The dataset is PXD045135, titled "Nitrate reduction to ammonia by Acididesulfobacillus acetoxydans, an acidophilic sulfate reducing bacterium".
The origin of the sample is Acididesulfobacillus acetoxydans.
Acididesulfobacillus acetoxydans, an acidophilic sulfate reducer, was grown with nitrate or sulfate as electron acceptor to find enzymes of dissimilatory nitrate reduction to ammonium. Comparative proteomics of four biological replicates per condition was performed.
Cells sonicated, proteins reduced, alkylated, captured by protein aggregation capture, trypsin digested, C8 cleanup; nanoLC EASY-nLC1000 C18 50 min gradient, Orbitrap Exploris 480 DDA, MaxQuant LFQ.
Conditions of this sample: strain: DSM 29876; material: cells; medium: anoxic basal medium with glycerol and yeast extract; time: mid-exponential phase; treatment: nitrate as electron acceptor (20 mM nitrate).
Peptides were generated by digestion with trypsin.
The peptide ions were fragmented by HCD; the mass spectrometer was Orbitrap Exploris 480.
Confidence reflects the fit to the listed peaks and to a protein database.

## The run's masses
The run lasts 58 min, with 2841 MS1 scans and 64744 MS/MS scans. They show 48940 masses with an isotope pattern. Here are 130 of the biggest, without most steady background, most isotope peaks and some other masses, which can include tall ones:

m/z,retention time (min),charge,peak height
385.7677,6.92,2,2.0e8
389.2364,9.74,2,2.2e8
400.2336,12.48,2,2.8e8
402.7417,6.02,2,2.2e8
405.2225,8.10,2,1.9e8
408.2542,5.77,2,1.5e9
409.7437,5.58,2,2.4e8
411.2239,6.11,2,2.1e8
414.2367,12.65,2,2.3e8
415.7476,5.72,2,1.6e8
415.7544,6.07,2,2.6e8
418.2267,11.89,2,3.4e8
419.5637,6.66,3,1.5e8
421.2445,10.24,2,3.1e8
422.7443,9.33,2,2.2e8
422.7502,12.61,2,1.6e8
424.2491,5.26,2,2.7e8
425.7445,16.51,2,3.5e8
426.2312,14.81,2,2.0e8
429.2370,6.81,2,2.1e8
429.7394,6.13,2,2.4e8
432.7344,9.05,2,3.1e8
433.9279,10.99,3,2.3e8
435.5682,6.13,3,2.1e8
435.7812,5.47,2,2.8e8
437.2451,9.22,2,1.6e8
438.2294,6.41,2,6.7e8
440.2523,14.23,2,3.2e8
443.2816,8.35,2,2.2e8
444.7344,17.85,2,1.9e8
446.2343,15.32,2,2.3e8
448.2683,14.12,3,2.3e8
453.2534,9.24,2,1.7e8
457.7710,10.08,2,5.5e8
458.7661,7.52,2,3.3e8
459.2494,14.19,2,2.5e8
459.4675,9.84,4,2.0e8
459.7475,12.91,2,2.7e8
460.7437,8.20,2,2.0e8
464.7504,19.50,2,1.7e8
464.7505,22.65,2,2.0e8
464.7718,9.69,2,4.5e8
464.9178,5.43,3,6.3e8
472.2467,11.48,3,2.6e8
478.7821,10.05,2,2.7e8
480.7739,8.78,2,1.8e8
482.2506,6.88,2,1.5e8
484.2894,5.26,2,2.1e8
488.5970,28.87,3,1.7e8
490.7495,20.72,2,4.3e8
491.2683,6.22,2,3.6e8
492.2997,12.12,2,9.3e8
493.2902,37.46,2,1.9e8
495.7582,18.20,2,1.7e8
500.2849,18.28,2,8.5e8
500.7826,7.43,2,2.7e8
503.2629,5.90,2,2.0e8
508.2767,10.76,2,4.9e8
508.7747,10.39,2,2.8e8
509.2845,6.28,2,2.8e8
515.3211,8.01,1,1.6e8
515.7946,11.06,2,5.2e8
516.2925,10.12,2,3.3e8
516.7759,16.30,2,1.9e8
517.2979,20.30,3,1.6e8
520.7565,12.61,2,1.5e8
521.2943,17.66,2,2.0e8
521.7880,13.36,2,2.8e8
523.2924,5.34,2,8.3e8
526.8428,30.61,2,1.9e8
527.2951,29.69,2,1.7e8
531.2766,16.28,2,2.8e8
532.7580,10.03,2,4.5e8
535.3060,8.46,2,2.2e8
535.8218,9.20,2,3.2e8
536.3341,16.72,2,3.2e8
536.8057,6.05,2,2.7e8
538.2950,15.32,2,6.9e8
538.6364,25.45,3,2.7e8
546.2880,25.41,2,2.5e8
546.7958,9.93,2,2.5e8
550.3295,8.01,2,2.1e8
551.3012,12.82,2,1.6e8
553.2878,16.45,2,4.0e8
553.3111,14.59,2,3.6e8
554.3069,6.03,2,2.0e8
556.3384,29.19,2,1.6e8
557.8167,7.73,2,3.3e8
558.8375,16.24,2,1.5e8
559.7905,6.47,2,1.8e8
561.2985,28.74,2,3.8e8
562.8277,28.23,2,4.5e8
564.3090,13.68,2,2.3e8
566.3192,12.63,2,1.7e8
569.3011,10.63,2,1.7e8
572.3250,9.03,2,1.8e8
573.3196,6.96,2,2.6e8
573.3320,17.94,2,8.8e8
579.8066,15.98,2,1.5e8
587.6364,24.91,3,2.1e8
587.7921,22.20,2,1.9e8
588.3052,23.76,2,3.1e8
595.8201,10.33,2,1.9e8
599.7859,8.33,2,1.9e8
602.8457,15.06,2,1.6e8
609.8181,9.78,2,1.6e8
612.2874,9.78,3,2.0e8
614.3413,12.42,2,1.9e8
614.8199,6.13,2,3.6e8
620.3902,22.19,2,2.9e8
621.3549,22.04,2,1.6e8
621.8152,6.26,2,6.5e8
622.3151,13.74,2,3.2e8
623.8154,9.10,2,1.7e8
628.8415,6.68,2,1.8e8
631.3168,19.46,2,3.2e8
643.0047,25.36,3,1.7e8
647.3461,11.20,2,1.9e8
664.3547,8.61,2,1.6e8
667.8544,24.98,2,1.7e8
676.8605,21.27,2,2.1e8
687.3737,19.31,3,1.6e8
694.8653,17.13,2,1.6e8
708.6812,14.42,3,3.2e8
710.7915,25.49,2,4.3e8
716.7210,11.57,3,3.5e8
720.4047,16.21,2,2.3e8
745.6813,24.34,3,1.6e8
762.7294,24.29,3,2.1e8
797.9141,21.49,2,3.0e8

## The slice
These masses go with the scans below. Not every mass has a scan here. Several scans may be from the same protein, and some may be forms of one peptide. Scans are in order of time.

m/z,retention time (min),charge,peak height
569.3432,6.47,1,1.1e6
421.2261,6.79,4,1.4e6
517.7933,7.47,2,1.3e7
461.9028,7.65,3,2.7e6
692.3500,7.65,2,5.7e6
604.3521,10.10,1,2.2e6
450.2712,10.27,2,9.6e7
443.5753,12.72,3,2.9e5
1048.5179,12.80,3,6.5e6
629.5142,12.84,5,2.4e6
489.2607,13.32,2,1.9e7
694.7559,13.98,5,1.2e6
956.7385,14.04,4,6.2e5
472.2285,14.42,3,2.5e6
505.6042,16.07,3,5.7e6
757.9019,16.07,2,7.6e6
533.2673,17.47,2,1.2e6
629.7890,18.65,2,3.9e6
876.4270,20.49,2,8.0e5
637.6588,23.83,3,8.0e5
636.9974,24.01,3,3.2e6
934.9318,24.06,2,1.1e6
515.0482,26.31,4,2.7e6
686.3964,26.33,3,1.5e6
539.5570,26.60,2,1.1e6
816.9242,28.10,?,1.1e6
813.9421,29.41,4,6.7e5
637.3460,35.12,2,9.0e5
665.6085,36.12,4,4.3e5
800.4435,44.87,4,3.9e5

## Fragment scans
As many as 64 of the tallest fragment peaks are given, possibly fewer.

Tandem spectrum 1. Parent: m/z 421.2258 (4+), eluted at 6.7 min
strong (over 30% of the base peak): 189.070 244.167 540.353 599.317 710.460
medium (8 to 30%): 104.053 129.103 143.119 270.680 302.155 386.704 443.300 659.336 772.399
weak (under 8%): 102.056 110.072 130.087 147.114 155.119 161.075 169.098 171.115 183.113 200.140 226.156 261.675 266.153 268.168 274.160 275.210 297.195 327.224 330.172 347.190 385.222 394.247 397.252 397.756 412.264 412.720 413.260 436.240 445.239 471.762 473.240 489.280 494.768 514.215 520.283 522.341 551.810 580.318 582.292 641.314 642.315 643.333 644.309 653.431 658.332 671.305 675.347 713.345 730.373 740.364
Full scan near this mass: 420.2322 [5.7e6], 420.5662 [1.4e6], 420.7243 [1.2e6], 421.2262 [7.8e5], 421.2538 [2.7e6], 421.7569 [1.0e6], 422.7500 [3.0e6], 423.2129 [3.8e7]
Annotated peaks:
102.056: immonium E
129.103: y1-18
130.087: y1-17
143.119: a2
147.114: y1
171.115: b2
268.168: internal PAV
347.190: y10^3
386.704: y7^2
436.240: y8^2
471.762: y9^2
489.280: y4
520.283: y10^2
599.317: y12^2
675.347: y6
772.399: y7
Interpretation: AVKEGGTPAVPGEEGRK
Chance of being right: 0.90
Probably mixed in: MGLPPAKK/2 at m/z 421.25, with b2 189.070, y2 275.210, b3 302.155, y4 443.300, y5 540.353, y7 710.460

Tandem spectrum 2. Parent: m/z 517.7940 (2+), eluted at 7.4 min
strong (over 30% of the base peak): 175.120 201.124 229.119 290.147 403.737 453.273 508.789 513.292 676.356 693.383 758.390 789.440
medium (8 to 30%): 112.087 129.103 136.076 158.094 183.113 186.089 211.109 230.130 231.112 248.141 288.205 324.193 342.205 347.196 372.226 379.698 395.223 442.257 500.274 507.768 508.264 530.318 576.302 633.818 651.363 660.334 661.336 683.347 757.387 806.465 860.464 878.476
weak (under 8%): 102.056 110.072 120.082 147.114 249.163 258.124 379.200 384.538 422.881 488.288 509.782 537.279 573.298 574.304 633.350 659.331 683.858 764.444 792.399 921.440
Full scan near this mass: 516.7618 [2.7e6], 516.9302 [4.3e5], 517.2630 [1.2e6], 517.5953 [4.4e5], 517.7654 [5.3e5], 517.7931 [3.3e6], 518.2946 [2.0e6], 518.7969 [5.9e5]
Annotated peaks:
102.056: a1
112.087: immonium R-17
136.076: immonium Y
158.094: y1-17
175.120: y1
201.124: a2
211.109: b2-18
229.119: b2
324.193: b3-18
342.205: b3
347.196: y5^2
395.223: y6-17^2
403.737: y6^2
442.257: y3-17
453.273: y7^2
508.789: precursor-18^2
513.292: y4-17
530.318: y4
576.302: b5
676.356: y5-17
693.383: y5
789.440: y6-17
806.465: y6
860.464: b7
Interpretation: EVIYAQRR
Chance of being right: 0.99
Probably mixed in: QFPSGGSPQK/2 at m/z 516.76, with y1 147.114, y3 372.226, y6 573.298, y7 660.334, y8 757.387

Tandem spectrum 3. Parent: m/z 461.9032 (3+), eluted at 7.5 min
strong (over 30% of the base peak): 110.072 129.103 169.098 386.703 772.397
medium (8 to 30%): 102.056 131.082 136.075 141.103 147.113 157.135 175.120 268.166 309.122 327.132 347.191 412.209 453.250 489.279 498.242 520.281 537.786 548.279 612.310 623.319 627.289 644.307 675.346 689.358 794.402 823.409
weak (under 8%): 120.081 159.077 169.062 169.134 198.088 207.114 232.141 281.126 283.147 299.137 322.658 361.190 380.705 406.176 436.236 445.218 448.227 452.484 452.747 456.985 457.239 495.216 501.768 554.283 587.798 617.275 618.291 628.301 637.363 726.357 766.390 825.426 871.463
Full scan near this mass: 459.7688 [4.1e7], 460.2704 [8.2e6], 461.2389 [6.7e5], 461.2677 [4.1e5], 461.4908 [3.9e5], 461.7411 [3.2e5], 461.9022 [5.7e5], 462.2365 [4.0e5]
Compared with scan 1, this peptide measures about 298.19 Da lighter. The peaks in common include scan 1's y1, y4, y6, y7, y7^2, y8^2 and y10^2.
Annotated peaks:
102.056: a1
129.103: y1-18
147.113: y1
159.077: a2
169.062: b2-18
268.166: internal PAV
327.132: b4-18
386.703: y7^2
436.236: y8^2
489.279: y4
495.216: b6-18
520.281: y10^2
675.346: y6
772.397: y7
871.463: y8
Interpretation: EGGTPAVPGEEGRK
Chance of being right: 0.90

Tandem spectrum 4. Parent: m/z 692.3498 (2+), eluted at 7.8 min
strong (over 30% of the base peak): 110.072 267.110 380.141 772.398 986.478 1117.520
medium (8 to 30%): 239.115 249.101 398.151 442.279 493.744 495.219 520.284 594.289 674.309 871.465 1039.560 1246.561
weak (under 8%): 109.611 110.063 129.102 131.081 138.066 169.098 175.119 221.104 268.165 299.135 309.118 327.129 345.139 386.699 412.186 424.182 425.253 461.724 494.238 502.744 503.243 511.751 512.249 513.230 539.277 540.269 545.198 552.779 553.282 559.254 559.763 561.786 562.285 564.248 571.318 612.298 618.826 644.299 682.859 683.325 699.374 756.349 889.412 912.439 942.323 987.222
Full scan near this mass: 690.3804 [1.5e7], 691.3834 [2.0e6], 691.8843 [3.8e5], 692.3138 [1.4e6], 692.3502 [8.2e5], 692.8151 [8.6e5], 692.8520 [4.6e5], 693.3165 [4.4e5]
Same neutral mass as scan 3, at another charge and at about the same time. Recurring here: scan 3's y7, y7^2, y8 and y10^2.
Annotated peaks:
129.102: y1-18
268.165: internal PAV
327.129: b4-18
345.139: b4
386.699: y7^2
424.182: b5-18
495.219: b6-18
513.230: b6
520.284: y10^2
562.285: y11-17^2
594.289: b7-18
612.298: b7
618.826: y13-18^2
772.398: y7
871.465: y8
1039.560: y10
Interpretation: EGGTPAVPGEEGRK
Chance of being right: 0.60

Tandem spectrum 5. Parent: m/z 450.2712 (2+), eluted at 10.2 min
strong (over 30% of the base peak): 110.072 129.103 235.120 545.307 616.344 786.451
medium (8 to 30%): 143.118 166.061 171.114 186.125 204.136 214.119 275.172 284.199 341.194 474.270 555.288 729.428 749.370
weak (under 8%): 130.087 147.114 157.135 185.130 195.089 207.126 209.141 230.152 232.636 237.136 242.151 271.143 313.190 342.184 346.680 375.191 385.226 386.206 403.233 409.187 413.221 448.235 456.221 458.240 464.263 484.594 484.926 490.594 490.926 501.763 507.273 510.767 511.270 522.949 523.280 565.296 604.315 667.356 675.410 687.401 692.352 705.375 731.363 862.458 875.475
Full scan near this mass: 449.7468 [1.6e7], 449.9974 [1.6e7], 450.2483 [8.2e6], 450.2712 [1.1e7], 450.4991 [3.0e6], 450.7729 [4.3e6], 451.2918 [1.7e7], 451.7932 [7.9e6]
Annotated peaks:
129.103: y1-18
130.087: y1-17
143.118: a2
147.114: y1
171.114: b2
186.125: y2-18
204.136: y2
214.119: internal AAA
242.151: internal GIA
271.143: internal AAQ
275.172: y3
284.199: b3
313.190: internal GIAA
386.206: y4-17
403.233: y4
474.270: y5
545.307: y6
616.344: y7
729.428: y8
786.451: y9
Interpretation: IGIAAAQAGK
Chance of being right: 0.99
Probably mixed in: TKPHVNVGTIGHVDHGK/4 at m/z 449.75, with b2 230.152, y3 341.194, y4 456.221, b4 464.263, y5 555.288, y6 692.352, y7 749.370, y8 862.458

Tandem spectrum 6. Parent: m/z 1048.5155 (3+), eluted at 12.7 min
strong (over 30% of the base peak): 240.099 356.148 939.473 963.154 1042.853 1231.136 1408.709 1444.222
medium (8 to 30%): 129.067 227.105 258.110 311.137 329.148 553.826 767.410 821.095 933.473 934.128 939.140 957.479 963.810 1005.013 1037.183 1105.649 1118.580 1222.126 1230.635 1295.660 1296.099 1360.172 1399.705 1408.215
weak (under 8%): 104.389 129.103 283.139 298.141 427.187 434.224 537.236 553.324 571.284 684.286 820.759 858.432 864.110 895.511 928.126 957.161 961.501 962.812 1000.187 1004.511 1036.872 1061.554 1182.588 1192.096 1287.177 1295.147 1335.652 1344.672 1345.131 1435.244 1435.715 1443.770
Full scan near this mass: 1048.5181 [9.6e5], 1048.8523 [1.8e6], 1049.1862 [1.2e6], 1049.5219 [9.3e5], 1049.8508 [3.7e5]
Annotated peaks:
129.103: y1-18
240.099: b2-18
258.110: b2
298.141: internal APE
311.137: b3-18
329.148: b3
356.148: internal PEE
427.187: internal APEE
434.224: y4
537.236: b5-18
553.324: y10^2
571.284: y5
684.286: b6
767.410: y7
895.511: y8
939.140: y25^3
962.812: y26^3
1004.511: y18^2
1005.013: y18^2 M+1
1042.853: precursor-17^3
1105.649: y10
1222.126: y22-17^2
1230.635: y22^2
1295.147: y23^2
1399.705: y25-17^2
1408.215: y25^2
Interpretation: EQAPEEPQNLSTNRDEAEPLKPVHTGEK
Chance of being right: 0.90

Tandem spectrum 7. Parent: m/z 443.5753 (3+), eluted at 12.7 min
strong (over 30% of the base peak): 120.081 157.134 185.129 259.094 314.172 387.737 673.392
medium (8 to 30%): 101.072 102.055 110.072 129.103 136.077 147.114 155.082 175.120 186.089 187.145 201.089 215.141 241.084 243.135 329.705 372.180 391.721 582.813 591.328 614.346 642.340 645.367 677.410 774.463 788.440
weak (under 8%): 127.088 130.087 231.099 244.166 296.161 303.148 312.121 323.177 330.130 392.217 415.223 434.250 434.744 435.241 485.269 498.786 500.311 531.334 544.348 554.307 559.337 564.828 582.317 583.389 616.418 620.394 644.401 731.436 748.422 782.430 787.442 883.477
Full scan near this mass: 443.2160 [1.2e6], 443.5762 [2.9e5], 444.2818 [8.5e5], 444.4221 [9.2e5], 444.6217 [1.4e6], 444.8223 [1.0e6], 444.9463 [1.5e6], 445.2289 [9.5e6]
Annotated peaks:
101.072: immonium Q
110.072: immonium H
120.081: immonium F
175.120: y1
391.721: y7^2
498.786: y9^2
554.307: y10-17^2
582.317: y11-18^2
582.813: y11-17^2
591.328: y11^2
645.367: y6
782.430: y7
883.477: y8
Interpretation: FGQLTHGQATIR
Chance of being right: 0.99

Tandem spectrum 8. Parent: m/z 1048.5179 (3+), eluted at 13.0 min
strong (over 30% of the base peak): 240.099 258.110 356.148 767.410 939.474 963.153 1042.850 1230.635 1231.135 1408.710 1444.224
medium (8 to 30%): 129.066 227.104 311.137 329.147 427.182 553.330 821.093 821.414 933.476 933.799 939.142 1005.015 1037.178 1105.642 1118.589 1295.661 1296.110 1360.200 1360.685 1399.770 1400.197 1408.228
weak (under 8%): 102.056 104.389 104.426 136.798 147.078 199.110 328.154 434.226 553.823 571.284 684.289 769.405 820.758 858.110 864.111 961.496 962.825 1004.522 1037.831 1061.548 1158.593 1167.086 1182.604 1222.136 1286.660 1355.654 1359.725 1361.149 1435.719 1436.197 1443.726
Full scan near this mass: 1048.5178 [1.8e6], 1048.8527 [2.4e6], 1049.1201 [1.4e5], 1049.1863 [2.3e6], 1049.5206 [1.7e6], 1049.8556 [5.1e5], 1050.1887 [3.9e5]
Same precursor as scan 6 and at about the same time. Recurring here: that scan's y5, y7, y10, y10^2, y18^2, y22^2, y25^3 and y26^3.
Annotated peaks:
102.056: a1
240.099: b2-18
258.110: b2
311.137: b3-18
329.147: b3
356.148: internal PEE
427.182: internal APEE
434.226: y4
553.330: y10^2
571.284: y5
684.289: b6
767.410: y7
939.142: y25^3
962.825: y26^3
1004.522: y18^2
1042.850: precursor-17^3
1105.642: y10
1222.136: y22-17^2
1230.635: y22^2
1231.135: y22^2 M+1
1286.660: y23-17^2
1355.654: b24^2
1443.726: y26^2
Interpretation: EQAPEEPQNLSTNRDEAEPLKPVHTGEK
Chance of being right: 0.90

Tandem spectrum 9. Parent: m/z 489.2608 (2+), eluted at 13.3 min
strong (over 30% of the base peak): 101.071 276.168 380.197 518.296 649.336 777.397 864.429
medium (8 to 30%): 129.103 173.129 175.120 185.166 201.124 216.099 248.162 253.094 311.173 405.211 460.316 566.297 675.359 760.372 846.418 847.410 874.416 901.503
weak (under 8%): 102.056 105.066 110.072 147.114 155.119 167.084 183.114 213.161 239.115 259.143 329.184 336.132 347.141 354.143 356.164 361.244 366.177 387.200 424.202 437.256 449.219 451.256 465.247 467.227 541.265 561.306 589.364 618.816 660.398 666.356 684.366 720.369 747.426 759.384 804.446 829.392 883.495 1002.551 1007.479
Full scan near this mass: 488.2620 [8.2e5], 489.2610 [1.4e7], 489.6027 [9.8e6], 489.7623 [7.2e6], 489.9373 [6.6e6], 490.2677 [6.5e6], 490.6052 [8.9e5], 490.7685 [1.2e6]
Annotated peaks:
101.071: immonium Q
102.056: immonium E
173.129: a2
175.120: y1
183.114: b2-18
201.124: b2
216.099: internal SQ
259.143: y2-17
276.168: y2
311.173: b3-18
329.184: b3
347.141: internal SQM
380.197: y6-18^2
387.200: y3-18
405.211: y3
424.202: y7-17^2
518.296: y4
649.336: y5
759.384: y6-18
760.372: y6-17
777.397: y6
846.418: y7-18
847.410: y7-17
864.429: y7
Interpretation: LSQMLETR
Chance of being right: 0.99
Probably mixed in: VLDHTPGSAEVLTK/3 at m/z 489.60, with y1 147.114, b2 213.161, y2 248.162, y3 361.244, y4 460.316, b4 465.247, b5 566.297, y6 660.398, b7 720.369, y7 747.426, y8 804.446, y9 901.503, y10 1002.551, b10 1007.479

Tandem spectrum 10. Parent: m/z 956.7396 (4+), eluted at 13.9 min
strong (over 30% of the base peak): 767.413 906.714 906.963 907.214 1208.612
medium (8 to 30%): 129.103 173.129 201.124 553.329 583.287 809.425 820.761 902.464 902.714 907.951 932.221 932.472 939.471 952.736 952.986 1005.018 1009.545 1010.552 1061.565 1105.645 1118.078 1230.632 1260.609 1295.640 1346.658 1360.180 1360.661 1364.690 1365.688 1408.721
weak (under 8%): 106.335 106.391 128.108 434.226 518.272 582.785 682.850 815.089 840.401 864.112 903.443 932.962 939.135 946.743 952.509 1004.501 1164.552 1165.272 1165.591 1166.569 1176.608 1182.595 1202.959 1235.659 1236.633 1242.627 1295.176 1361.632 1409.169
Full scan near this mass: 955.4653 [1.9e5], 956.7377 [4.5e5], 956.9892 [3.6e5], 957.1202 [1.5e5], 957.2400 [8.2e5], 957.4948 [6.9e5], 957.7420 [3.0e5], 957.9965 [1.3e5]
Against scan 8, the neutral mass is about 680.40 Da heavier. Shared peaks include scan 8's y4, y7, y10, y10^2, y18^2, y22^2 and y25^3. Moved by the same mass: that scan's b3 to 1009.545 (b9 here), b6 to 1364.690 (b12 here).
Annotated peaks:
129.103: y1-18
173.129: a2
201.124: b2
434.226: y4
553.329: y10^2
682.850: b12^2
767.413: y7
820.761: y22^3
840.401: b22^3
906.714: y32^4
906.963: y32^4 M+1
907.214: y32^4 M+2
939.135: y25^3
939.471: b25^3
1004.501: y18^2
1009.545: b9
1010.552: b9 M+1
1105.645: y10
1118.078: y20^2
1208.612: y32^3
1230.632: y22^2
1235.659: b11
1295.176: y23^2
1295.640: b23^2
1346.658: b12-18
1360.180: b24^2
1364.690: b12
1365.688: b12 M+1
Interpretation: VTPQVREQAPEEPQNLSTNRDEAEPLKPVHTGEK
Chance of being right: 0.90

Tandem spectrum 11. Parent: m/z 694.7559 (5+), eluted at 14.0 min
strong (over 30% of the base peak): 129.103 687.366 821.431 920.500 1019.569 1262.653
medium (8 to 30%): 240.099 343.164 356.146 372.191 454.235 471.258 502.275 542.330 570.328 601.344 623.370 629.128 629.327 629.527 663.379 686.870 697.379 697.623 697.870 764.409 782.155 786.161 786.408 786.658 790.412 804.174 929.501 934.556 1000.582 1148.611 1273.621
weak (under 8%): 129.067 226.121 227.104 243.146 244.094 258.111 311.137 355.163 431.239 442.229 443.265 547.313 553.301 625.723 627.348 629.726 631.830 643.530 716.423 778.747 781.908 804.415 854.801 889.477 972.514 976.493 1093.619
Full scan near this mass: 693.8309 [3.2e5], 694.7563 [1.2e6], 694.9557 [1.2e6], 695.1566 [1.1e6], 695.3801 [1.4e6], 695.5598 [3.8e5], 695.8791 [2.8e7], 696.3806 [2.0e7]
Against scan 8, the neutral mass is about 326.21 Da heavier. Recurring here: scan 8's b2. Moved by the same mass, divided by the ion's charge: scan 8's y7 to 1093.619 (y10 here), y10^2 to 716.423 (y13^2 here).
Annotated peaks:
240.099: b2-18
258.111: b2
311.137: b3-18
547.313: y10^2
629.128: y28^5
629.327: y28^5 M+1
629.527: y28^5 M+2
629.726: y28^5 M+3
716.423: y13^2
778.747: y21^3
929.501: y25^3
972.514: y26^3
1093.619: y10
Interpretation: EQAPEEPQNLSTNRDEAEPLKPVHTGEKIGR
Chance of being right: 0.60

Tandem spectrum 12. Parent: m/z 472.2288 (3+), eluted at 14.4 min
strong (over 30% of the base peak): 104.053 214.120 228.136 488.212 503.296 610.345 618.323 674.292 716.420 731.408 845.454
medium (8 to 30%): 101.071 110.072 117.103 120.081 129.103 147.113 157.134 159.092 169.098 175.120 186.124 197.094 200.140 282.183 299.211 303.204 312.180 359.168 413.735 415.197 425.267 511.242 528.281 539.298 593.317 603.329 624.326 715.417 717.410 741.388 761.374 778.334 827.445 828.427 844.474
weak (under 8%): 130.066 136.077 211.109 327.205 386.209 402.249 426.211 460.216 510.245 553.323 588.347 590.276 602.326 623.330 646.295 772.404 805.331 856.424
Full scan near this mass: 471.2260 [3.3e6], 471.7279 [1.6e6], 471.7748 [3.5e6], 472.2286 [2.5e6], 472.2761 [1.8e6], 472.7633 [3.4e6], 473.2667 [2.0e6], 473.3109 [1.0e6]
Annotated peaks:
101.071: immonium Q
104.053: immonium M
110.072: immonium H
159.092: immonium W
175.120: y1
312.180: y2
359.168: b3
425.267: y3
460.216: a4
488.212: b4
553.323: y4
593.317: y5-17
610.345: y5
646.295: a5
674.292: b5
741.388: y6
805.331: b6
Interpretation: RDSEWMGQIHR
Chance of being right: 0.99

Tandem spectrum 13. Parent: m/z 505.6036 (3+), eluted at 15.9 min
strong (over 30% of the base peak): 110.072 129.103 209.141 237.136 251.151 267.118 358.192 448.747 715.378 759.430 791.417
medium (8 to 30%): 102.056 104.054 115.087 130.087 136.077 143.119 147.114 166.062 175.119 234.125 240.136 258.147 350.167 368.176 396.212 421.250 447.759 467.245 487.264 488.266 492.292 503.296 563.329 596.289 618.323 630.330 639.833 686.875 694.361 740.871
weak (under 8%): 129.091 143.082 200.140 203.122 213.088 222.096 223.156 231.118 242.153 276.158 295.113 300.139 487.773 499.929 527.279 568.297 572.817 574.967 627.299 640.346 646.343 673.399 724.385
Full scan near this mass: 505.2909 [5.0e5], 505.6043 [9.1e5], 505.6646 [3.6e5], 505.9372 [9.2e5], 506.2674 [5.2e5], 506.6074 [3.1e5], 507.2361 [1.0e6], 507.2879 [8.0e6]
Annotated peaks:
102.056: immonium E
104.054: immonium M
110.072: immonium H
129.103: y1-18
130.087: y1-17
147.114: y1
209.141: a2
234.125: b4^2
237.136: b2
300.139: internal PMA
350.167: b3-18
368.176: b3
396.212: y7^2
467.245: b4
492.292: y4
499.929: precursor-17^3
563.329: y5
568.297: a5
596.289: b5
639.833: y11^2
694.361: y6
724.385: b6
791.417: y7
Interpretation: HVMVEKPMAMTLK
Chance of being right: 0.99

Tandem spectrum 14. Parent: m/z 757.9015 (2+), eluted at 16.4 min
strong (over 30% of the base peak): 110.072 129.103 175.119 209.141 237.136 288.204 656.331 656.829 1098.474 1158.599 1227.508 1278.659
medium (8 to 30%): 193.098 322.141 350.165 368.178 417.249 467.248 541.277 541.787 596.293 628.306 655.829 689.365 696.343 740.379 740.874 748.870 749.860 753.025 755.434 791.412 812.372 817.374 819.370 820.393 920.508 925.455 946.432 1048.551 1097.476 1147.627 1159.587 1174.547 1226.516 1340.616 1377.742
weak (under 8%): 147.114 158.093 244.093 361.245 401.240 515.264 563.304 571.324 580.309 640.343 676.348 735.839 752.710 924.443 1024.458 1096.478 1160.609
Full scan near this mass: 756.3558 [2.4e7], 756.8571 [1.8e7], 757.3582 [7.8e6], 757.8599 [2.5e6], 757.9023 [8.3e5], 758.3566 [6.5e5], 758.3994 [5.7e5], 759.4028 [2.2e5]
Same neutral mass as scan 13, in a different charge state and at about the same time. The peaks in common include that scan's b2, b3, b4, b5, y1 and y7.
Annotated peaks:
110.072: immonium H
129.103: y1-18
147.114: y1
209.141: a2
237.136: b2
350.165: b3-18
361.245: y3
368.178: b3
467.248: b4
596.293: b5
628.306: b11^2
676.348: y6-18
689.365: y12^2
791.412: y7
1048.551: y9
1147.627: y10
1278.659: y11
1377.742: y12
Interpretation: HVMVEKPMAMTLK
Chance of being right: 0.99

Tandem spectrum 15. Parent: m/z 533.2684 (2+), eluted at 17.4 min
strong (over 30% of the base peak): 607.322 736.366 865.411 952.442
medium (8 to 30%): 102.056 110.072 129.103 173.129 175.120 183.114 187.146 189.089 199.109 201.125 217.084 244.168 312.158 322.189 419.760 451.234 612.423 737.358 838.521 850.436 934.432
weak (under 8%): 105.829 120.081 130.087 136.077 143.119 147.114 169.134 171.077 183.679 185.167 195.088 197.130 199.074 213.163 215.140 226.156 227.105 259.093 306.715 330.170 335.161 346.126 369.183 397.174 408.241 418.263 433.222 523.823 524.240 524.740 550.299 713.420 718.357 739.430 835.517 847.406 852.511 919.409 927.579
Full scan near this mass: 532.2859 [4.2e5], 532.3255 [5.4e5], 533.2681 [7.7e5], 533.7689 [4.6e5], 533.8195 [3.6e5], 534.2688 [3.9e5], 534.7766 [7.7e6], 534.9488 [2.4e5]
Annotated peaks:
102.056: immonium E
120.081: immonium F
173.129: a2
175.120: y1
183.114: b2-18
189.089: internal SE-28
199.074: internal SE-18
201.125: b2
217.084: internal SE
259.093: internal EE
312.158: b3-18
322.189: y2
330.170: b3
346.126: internal SEE
433.222: y3-18
451.234: y3
550.299: y4
607.322: y5
718.357: y6-18
736.366: y6
847.406: y7-18
865.411: y7
934.432: y8-18
952.442: y8
Interpretation: ISEEGVEFR
Chance of being right: 0.99

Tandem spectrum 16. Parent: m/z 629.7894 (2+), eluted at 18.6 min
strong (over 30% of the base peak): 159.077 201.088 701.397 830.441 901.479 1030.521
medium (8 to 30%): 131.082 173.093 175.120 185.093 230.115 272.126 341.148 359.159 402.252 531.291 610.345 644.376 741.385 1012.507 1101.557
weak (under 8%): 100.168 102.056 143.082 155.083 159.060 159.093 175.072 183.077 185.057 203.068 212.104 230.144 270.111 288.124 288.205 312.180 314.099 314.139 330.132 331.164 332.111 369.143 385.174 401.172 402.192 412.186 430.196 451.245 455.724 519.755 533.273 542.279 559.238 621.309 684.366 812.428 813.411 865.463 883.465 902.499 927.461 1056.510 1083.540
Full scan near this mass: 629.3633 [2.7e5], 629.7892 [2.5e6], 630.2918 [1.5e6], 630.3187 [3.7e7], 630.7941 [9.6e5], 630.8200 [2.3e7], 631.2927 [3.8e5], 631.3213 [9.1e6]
Against scan 12, this peptide measures about 156.10 Da lighter. The peaks in common include that scan's y1, y2, y5 and y6. Moved by the same mass: scan 12's b3 to 203.068 (b2 here), b4 to 332.111 (b3 here).
Annotated peaks:
102.056: immonium E
159.093: immonium W
175.072: a2
175.120: y1
185.057: b2-18
203.068: b2
312.180: y2
314.099: b3-18
332.111: b3
455.724: y7-17^2
519.755: y8-18^2
610.345: y5
741.385: y6
927.461: y7
1056.510: y8
Interpretation: DSEWMGQIHR
Chance of being right: 0.90
Probably mixed in: SAAEAEGLENLR/2 at m/z 630.31, with b2 159.077, b3 230.115, y2 288.205, b4 359.159, b5 430.196, y4 531.291, b6 559.238, y5 644.376, y6 701.397, y7 830.441, y8 901.479, y9 1030.521, y10 1101.557

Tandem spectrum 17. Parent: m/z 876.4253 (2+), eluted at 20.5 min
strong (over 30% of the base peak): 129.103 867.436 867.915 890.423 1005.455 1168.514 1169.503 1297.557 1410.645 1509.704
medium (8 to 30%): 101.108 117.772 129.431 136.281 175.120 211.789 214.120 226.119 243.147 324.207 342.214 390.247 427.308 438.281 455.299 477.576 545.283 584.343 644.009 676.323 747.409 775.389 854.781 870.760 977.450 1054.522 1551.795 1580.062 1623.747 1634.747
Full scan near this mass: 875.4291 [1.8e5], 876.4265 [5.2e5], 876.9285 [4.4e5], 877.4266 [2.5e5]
Annotated peaks:
101.108: a1
175.120: y1
214.120: internal NV
226.119: b2-17
243.147: b2
324.207: b3-18
342.214: b3
427.308: a4
455.299: b4
545.283: y4
584.343: b5
676.323: y5
747.409: b6
775.389: y6
867.915: precursor-17^2
890.423: y7
977.450: b8
1005.455: y8
1168.514: y9
1297.557: y10
1410.645: y11
1509.704: y12
1623.747: y13
Interpretation: KNVLEYDDVMNQQR
Chance of being right: 0.99

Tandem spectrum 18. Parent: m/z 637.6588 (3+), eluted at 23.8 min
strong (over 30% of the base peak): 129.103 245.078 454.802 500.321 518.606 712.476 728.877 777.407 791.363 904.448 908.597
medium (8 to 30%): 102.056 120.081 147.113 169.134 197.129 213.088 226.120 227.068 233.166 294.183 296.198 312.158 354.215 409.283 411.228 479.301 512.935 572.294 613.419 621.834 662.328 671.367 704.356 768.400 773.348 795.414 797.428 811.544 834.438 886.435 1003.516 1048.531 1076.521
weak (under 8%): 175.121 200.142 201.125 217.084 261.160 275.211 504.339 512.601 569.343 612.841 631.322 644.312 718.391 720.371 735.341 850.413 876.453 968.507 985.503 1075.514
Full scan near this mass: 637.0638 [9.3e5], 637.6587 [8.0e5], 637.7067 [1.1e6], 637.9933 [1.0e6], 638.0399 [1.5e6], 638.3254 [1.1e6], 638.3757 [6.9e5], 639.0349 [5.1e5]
Annotated peaks:
102.056: a1
120.081: immonium F
129.103: y1-18
147.113: y1
217.084: a2
227.068: b2-18
245.078: b2
294.183: y2
312.158: internal PDV
411.228: internal PDVV
479.301: y4
518.606: y13^3
572.294: y9^2
621.834: y10^2
671.367: y11^2
720.371: y12-17^2
728.877: y12^2
768.400: y13-18^2
777.407: y13^2
Interpretation: EDLPDVVYRTEDGKFK
Chance of being right: 0.99
Probably mixed in: EGKFAEEIVPVVIPQKK/3 at m/z 637.71, with y2 275.211, y4 500.321, y6 712.476, b7 791.363, y7 811.544, b8 904.448, y8 908.597, b9 1003.516

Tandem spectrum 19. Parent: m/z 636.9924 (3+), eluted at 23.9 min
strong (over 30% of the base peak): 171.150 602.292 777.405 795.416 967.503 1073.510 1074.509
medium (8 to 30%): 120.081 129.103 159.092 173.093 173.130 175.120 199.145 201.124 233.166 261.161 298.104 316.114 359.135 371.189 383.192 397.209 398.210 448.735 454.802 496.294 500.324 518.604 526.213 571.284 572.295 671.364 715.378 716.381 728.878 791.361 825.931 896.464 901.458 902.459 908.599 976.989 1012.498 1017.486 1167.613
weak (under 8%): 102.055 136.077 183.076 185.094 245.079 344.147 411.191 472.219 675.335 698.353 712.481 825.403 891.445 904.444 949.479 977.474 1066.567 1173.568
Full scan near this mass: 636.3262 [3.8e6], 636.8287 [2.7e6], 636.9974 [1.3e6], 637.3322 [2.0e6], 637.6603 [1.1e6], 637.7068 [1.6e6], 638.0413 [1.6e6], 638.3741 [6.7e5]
Annotated peaks:
102.055: a1
173.093: a2
175.120: y1
183.076: b2-18
298.104: b3-18
316.114: b3
344.147: internal DID
398.210: y7^2
411.191: b4-18
448.735: y8^2
496.294: y4
526.213: b5-18
698.353: y6
777.405: y7-18
795.416: y7
825.403: b8-18
896.464: y8
949.479: y9-18
967.503: y9
1066.567: y10
1167.613: y11
Interpretation: EADIDVVTVATPSDLHAR
Chance of being right: 0.90
Probably mixed in: VVGDWLPSNER/2 at m/z 636.33, with b2 199.145, y5 602.292, y6 715.378, y7 901.458, y9 1073.510

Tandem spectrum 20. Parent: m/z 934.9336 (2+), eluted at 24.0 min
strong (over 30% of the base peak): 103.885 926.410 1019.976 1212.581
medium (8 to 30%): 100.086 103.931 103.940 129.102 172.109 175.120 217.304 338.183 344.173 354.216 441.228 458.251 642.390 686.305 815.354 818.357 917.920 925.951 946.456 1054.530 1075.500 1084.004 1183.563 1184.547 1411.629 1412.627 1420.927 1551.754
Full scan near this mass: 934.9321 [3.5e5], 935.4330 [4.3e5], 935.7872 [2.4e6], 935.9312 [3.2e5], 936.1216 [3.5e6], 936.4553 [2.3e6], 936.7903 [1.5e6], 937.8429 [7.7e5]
Annotated peaks:
175.120: y1
344.173: y2-17
441.228: y3-17
458.251: y3
686.305: b5
815.354: b6
926.410: precursor-17^2
1054.530: y8
1183.563: y9
1411.629: b11
1412.627: y11
Interpretation: WNRNDEYYAQAPWR
Chance of being right: 0.90

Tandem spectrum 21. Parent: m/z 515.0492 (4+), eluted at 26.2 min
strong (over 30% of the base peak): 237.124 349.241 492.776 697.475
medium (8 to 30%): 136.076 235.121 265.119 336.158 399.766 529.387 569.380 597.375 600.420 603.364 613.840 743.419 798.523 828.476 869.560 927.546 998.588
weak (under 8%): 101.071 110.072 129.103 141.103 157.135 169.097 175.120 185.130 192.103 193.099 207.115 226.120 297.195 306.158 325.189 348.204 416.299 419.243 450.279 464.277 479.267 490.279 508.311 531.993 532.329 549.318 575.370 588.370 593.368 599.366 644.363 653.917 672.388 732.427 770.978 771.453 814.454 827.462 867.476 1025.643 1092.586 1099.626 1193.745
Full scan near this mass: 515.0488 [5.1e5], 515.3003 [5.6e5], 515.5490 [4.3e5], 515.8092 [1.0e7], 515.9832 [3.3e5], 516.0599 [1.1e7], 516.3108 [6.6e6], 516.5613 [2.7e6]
Annotated peaks:
136.076: immonium Y
175.120: y1
419.243: y3
492.776: y8^2
549.318: y9^2
613.840: y10^2
672.388: y5
732.427: b6
771.453: b13^2
Interpretation: IYKLDVVEIPTNRPMIR
Chance of being right: 0.90
Probably mixed in: TYAIAPHIPAGVATPAILRK/4 at m/z 515.81, with b2 265.119, b3 336.158, y3 416.299, y4 529.387, y5 600.420, y6 697.475, y7 798.523, b8 867.476, y8 869.560, b11 1092.586, y12 1193.745

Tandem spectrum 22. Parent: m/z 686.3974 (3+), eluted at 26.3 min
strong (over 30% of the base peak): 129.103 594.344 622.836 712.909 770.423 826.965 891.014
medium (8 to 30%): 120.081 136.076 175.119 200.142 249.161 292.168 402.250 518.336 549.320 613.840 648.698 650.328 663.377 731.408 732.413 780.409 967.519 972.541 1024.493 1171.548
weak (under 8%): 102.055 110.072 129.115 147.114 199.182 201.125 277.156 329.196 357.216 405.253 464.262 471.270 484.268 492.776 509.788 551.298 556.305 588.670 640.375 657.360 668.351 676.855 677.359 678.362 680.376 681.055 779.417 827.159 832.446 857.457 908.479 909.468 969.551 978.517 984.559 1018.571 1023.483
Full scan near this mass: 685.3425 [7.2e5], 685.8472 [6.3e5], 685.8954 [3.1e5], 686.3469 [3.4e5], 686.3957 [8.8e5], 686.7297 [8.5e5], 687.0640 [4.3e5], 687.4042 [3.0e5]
The same neutral mass as scan 21, at another charge and at about the same time. The peaks in common include that scan's y1, y8^2, y9^2 and y10^2.
Annotated peaks:
102.055: immonium E
129.115: immonium R
136.076: immonium Y
175.119: y1
249.161: a2
277.156: b2
292.168: internal YK
357.216: internal KLD
405.253: b3
484.268: y8-17^2
492.776: y8^2
518.336: b4
549.320: y9^2
594.344: y15^3
613.840: y10^2
648.698: y16^3
663.377: y11^2
712.909: y12^2
770.423: y13^2
826.965: y14^2
891.014: y15^2
967.519: y8-17
972.541: y16^2
Interpretation: IYKLDVVEIPTNRPMIR
Chance of being right: 0.99

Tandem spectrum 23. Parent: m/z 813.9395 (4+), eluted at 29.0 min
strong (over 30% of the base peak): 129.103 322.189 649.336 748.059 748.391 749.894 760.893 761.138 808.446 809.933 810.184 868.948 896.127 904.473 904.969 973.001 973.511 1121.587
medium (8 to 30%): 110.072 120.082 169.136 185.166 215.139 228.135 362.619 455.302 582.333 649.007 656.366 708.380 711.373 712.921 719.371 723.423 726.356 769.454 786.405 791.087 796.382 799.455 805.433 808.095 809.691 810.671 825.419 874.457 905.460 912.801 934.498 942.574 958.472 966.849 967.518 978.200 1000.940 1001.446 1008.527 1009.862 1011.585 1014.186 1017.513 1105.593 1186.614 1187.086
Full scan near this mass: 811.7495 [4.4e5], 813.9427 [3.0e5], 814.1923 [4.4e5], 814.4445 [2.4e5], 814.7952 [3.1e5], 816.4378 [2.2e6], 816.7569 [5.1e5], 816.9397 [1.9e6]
Annotated peaks:
110.072: immonium H
120.082: immonium F
322.189: y2
455.302: b4
582.333: y9^2
649.007: y16^3
649.336: y16^3 M+1
711.373: y11^2
723.423: b13^2
748.059: y19^3
748.391: y19^3 M+1
769.454: b7
791.087: y20^3
809.691: precursor-17^4
868.948: y14^2
904.473: y15^2
904.969: y15^2 M+1
973.001: y16^2
973.511: y16^2 M+1
1011.585: b9
1121.587: y19^2
Interpretation: KVQVINSLEPSIHALSDEELRDKTVEFR
Chance of being right: 0.90

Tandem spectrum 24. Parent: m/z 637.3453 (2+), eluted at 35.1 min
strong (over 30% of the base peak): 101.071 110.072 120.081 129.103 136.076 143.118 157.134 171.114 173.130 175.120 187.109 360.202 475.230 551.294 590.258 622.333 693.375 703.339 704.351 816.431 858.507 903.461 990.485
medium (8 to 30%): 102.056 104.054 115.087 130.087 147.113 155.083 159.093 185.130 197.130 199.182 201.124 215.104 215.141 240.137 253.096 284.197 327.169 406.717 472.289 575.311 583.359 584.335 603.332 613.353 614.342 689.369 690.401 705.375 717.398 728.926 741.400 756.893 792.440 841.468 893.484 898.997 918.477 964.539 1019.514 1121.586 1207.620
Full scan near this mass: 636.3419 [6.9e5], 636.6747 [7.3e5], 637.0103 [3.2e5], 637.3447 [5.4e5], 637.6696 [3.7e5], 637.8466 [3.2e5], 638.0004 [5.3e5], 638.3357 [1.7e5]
Annotated peaks:
143.118: a2
171.114: b2
175.120: y1
284.197: b3
360.202: y3
475.230: y4
590.258: y5
703.339: y6
816.431: y7
903.461: y8
990.485: y9
Interpretation: GLLSSLLDDNAR
Chance of being right: 0.99

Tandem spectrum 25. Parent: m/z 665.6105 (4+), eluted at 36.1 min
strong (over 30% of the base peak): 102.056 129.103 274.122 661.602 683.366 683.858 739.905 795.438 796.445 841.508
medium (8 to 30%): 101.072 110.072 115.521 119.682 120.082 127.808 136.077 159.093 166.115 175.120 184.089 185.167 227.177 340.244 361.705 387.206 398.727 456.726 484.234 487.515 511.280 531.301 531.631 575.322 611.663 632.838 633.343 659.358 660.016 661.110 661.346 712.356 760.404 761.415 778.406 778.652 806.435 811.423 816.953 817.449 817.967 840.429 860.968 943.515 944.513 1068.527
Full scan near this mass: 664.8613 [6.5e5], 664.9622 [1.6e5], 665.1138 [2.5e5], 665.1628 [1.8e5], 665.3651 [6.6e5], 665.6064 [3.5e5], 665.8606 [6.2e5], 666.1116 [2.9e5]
Annotated peaks:
101.072: immonium Q
102.056: immonium E
136.077: immonium Y
166.115: y2^2
175.120: y1
361.705: y5^2
511.280: y8^2
531.301: y13^3
531.631: y13^3 M+1
575.322: y9^2
632.838: y10^2
661.110: precursor-18^4
661.346: precursor-17^4
661.602: precursor-17^4 M+1
683.366: y11^2
712.356: b6
739.905: y12^2
796.445: y13^2
811.423: b7
860.968: y14^2
1068.527: b9
Interpretation: (pyro)-QLTKEEVQELLTDKAVELYDRR
Chance of being right: 0.99

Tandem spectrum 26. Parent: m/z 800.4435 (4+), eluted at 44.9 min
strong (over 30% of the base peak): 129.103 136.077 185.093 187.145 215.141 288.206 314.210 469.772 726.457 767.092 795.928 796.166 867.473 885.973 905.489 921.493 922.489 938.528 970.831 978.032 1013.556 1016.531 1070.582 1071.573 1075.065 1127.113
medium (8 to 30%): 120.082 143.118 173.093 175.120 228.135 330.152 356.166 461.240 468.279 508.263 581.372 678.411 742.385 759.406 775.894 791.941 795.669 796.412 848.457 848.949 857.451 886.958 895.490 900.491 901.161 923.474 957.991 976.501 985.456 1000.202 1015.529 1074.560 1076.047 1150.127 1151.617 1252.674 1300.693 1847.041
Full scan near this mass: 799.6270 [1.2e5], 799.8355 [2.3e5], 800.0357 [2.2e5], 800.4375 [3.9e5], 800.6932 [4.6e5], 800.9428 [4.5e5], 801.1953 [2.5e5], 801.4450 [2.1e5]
Annotated peaks:
136.077: immonium Y
173.093: internal AT
175.120: y1
185.093: internal PS
187.145: a2
215.141: b2
228.135: internal LN
314.210: b3
461.240: internal LPSY
468.279: b5-18
581.372: b6-18
678.411: y5
848.457: y15-18^2
848.949: y15-17^2
867.473: y24^3
885.973: y16^2
921.493: y17^2
978.032: y18^2
1013.556: y19^2
1070.582: y20^2
1127.113: y21^2
1252.674: b25-17^2
1300.693: y24^2
Interpretation: TLVATLPSYLNALAGDGVHVVTVNDYLARR
Chance of being right: 0.90

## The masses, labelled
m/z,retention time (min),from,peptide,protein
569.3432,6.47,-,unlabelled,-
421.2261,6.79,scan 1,AVKEGGTPAVPGEEGRK,Myo-inositol 2-dehydrogenase (A0A8S0XAA5)
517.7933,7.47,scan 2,EVIYAQRR,secA
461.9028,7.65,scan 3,EGGTPAVPGEEGRK,Myo-inositol 2-dehydrogenase (A0A8S0XAA5)
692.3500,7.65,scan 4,EGGTPAVPGEEGRK (uncertain),"Myo-inositol 2-dehydrogenase (A0A8S0XAA5), if the peptide is right"
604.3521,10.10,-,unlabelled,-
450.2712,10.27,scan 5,IGIAAAQAGK,Myo-inositol 2-dehydrogenase (A0A8S0XAA5)
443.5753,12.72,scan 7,FGQLTHGQATIR,Myo-inositol 2-dehydrogenase (A0A8S0XAA5)
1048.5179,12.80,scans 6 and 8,EQAPEEPQNLSTNRDEAEPLKPVHTGEK,secA
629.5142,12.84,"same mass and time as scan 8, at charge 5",EQAPEEPQNLSTNRDEAEPLKPVHTGEK,secA
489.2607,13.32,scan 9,LSQMLETR,secA
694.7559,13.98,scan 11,EQAPEEPQNLSTNRDEAEPLKPVHTGEKIGR (uncertain),"secA, if the peptide is right"
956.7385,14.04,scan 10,VTPQVREQAPEEPQNLSTNRDEAEPLKPVHTGEK,secA
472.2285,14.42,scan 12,RDSEWMGQIHR,secA
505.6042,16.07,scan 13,HVMVEKPMAMTLK,Myo-inositol 2-dehydrogenase (A0A8S0XAA5)
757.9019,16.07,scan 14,HVMVEKPMAMTLK,Myo-inositol 2-dehydrogenase (A0A8S0XAA5)
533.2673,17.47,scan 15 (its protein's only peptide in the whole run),ISEEGVEFR,tgt (rests on one peptide)
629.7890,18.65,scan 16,DSEWMGQIHR,secA
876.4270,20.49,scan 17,KNVLEYDDVMNQQR,secA
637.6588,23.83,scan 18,EDLPDVVYRTEDGKFK,secA
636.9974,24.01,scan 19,EADIDVVTVATPSDLHAR,Myo-inositol 2-dehydrogenase (A0A8S0XAA5)
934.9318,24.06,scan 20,WNRNDEYYAQAPWR,Myo-inositol 2-dehydrogenase (A0A8S0XAA5)
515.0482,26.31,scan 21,IYKLDVVEIPTNRPMIR,secA
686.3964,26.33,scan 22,IYKLDVVEIPTNRPMIR,secA
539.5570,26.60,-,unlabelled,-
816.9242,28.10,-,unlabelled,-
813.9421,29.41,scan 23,KVQVINSLEPSIHALSDEELRDKTVEFR,secA
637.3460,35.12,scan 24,GLLSSLLDDNAR,secA
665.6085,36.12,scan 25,(pyro)-QLTKEEVQELLTDKAVELYDRR,secA
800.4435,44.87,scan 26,TLVATLPSYLNALAGDGVHVVTVNDYLARR,secA

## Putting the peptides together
- Scans 1, 3, 5, 7, 13, 14, 19 and 20: 7 peptides of Myo-inositol 2-dehydrogenase (DEACI_0262, A0A8S0XAA5). These scans cover residues 68-108, 148-173 and 310-326 of its 354 residues. Scan 4 may belong here too.
- Scans 2, 6, 8, 9, 10, 12, 16, 17, 18, 21, 22, 23, 24, 25 and 26: 13 peptides of Protein translocase subunit SecA (secA, A0ABM9R9V2). These scans cover residues 5-16, 24-51, 109-148, 386-418, 447-454, 596-617, 680-701 and 780-813 of its 836 residues. Scan 11 may belong here too.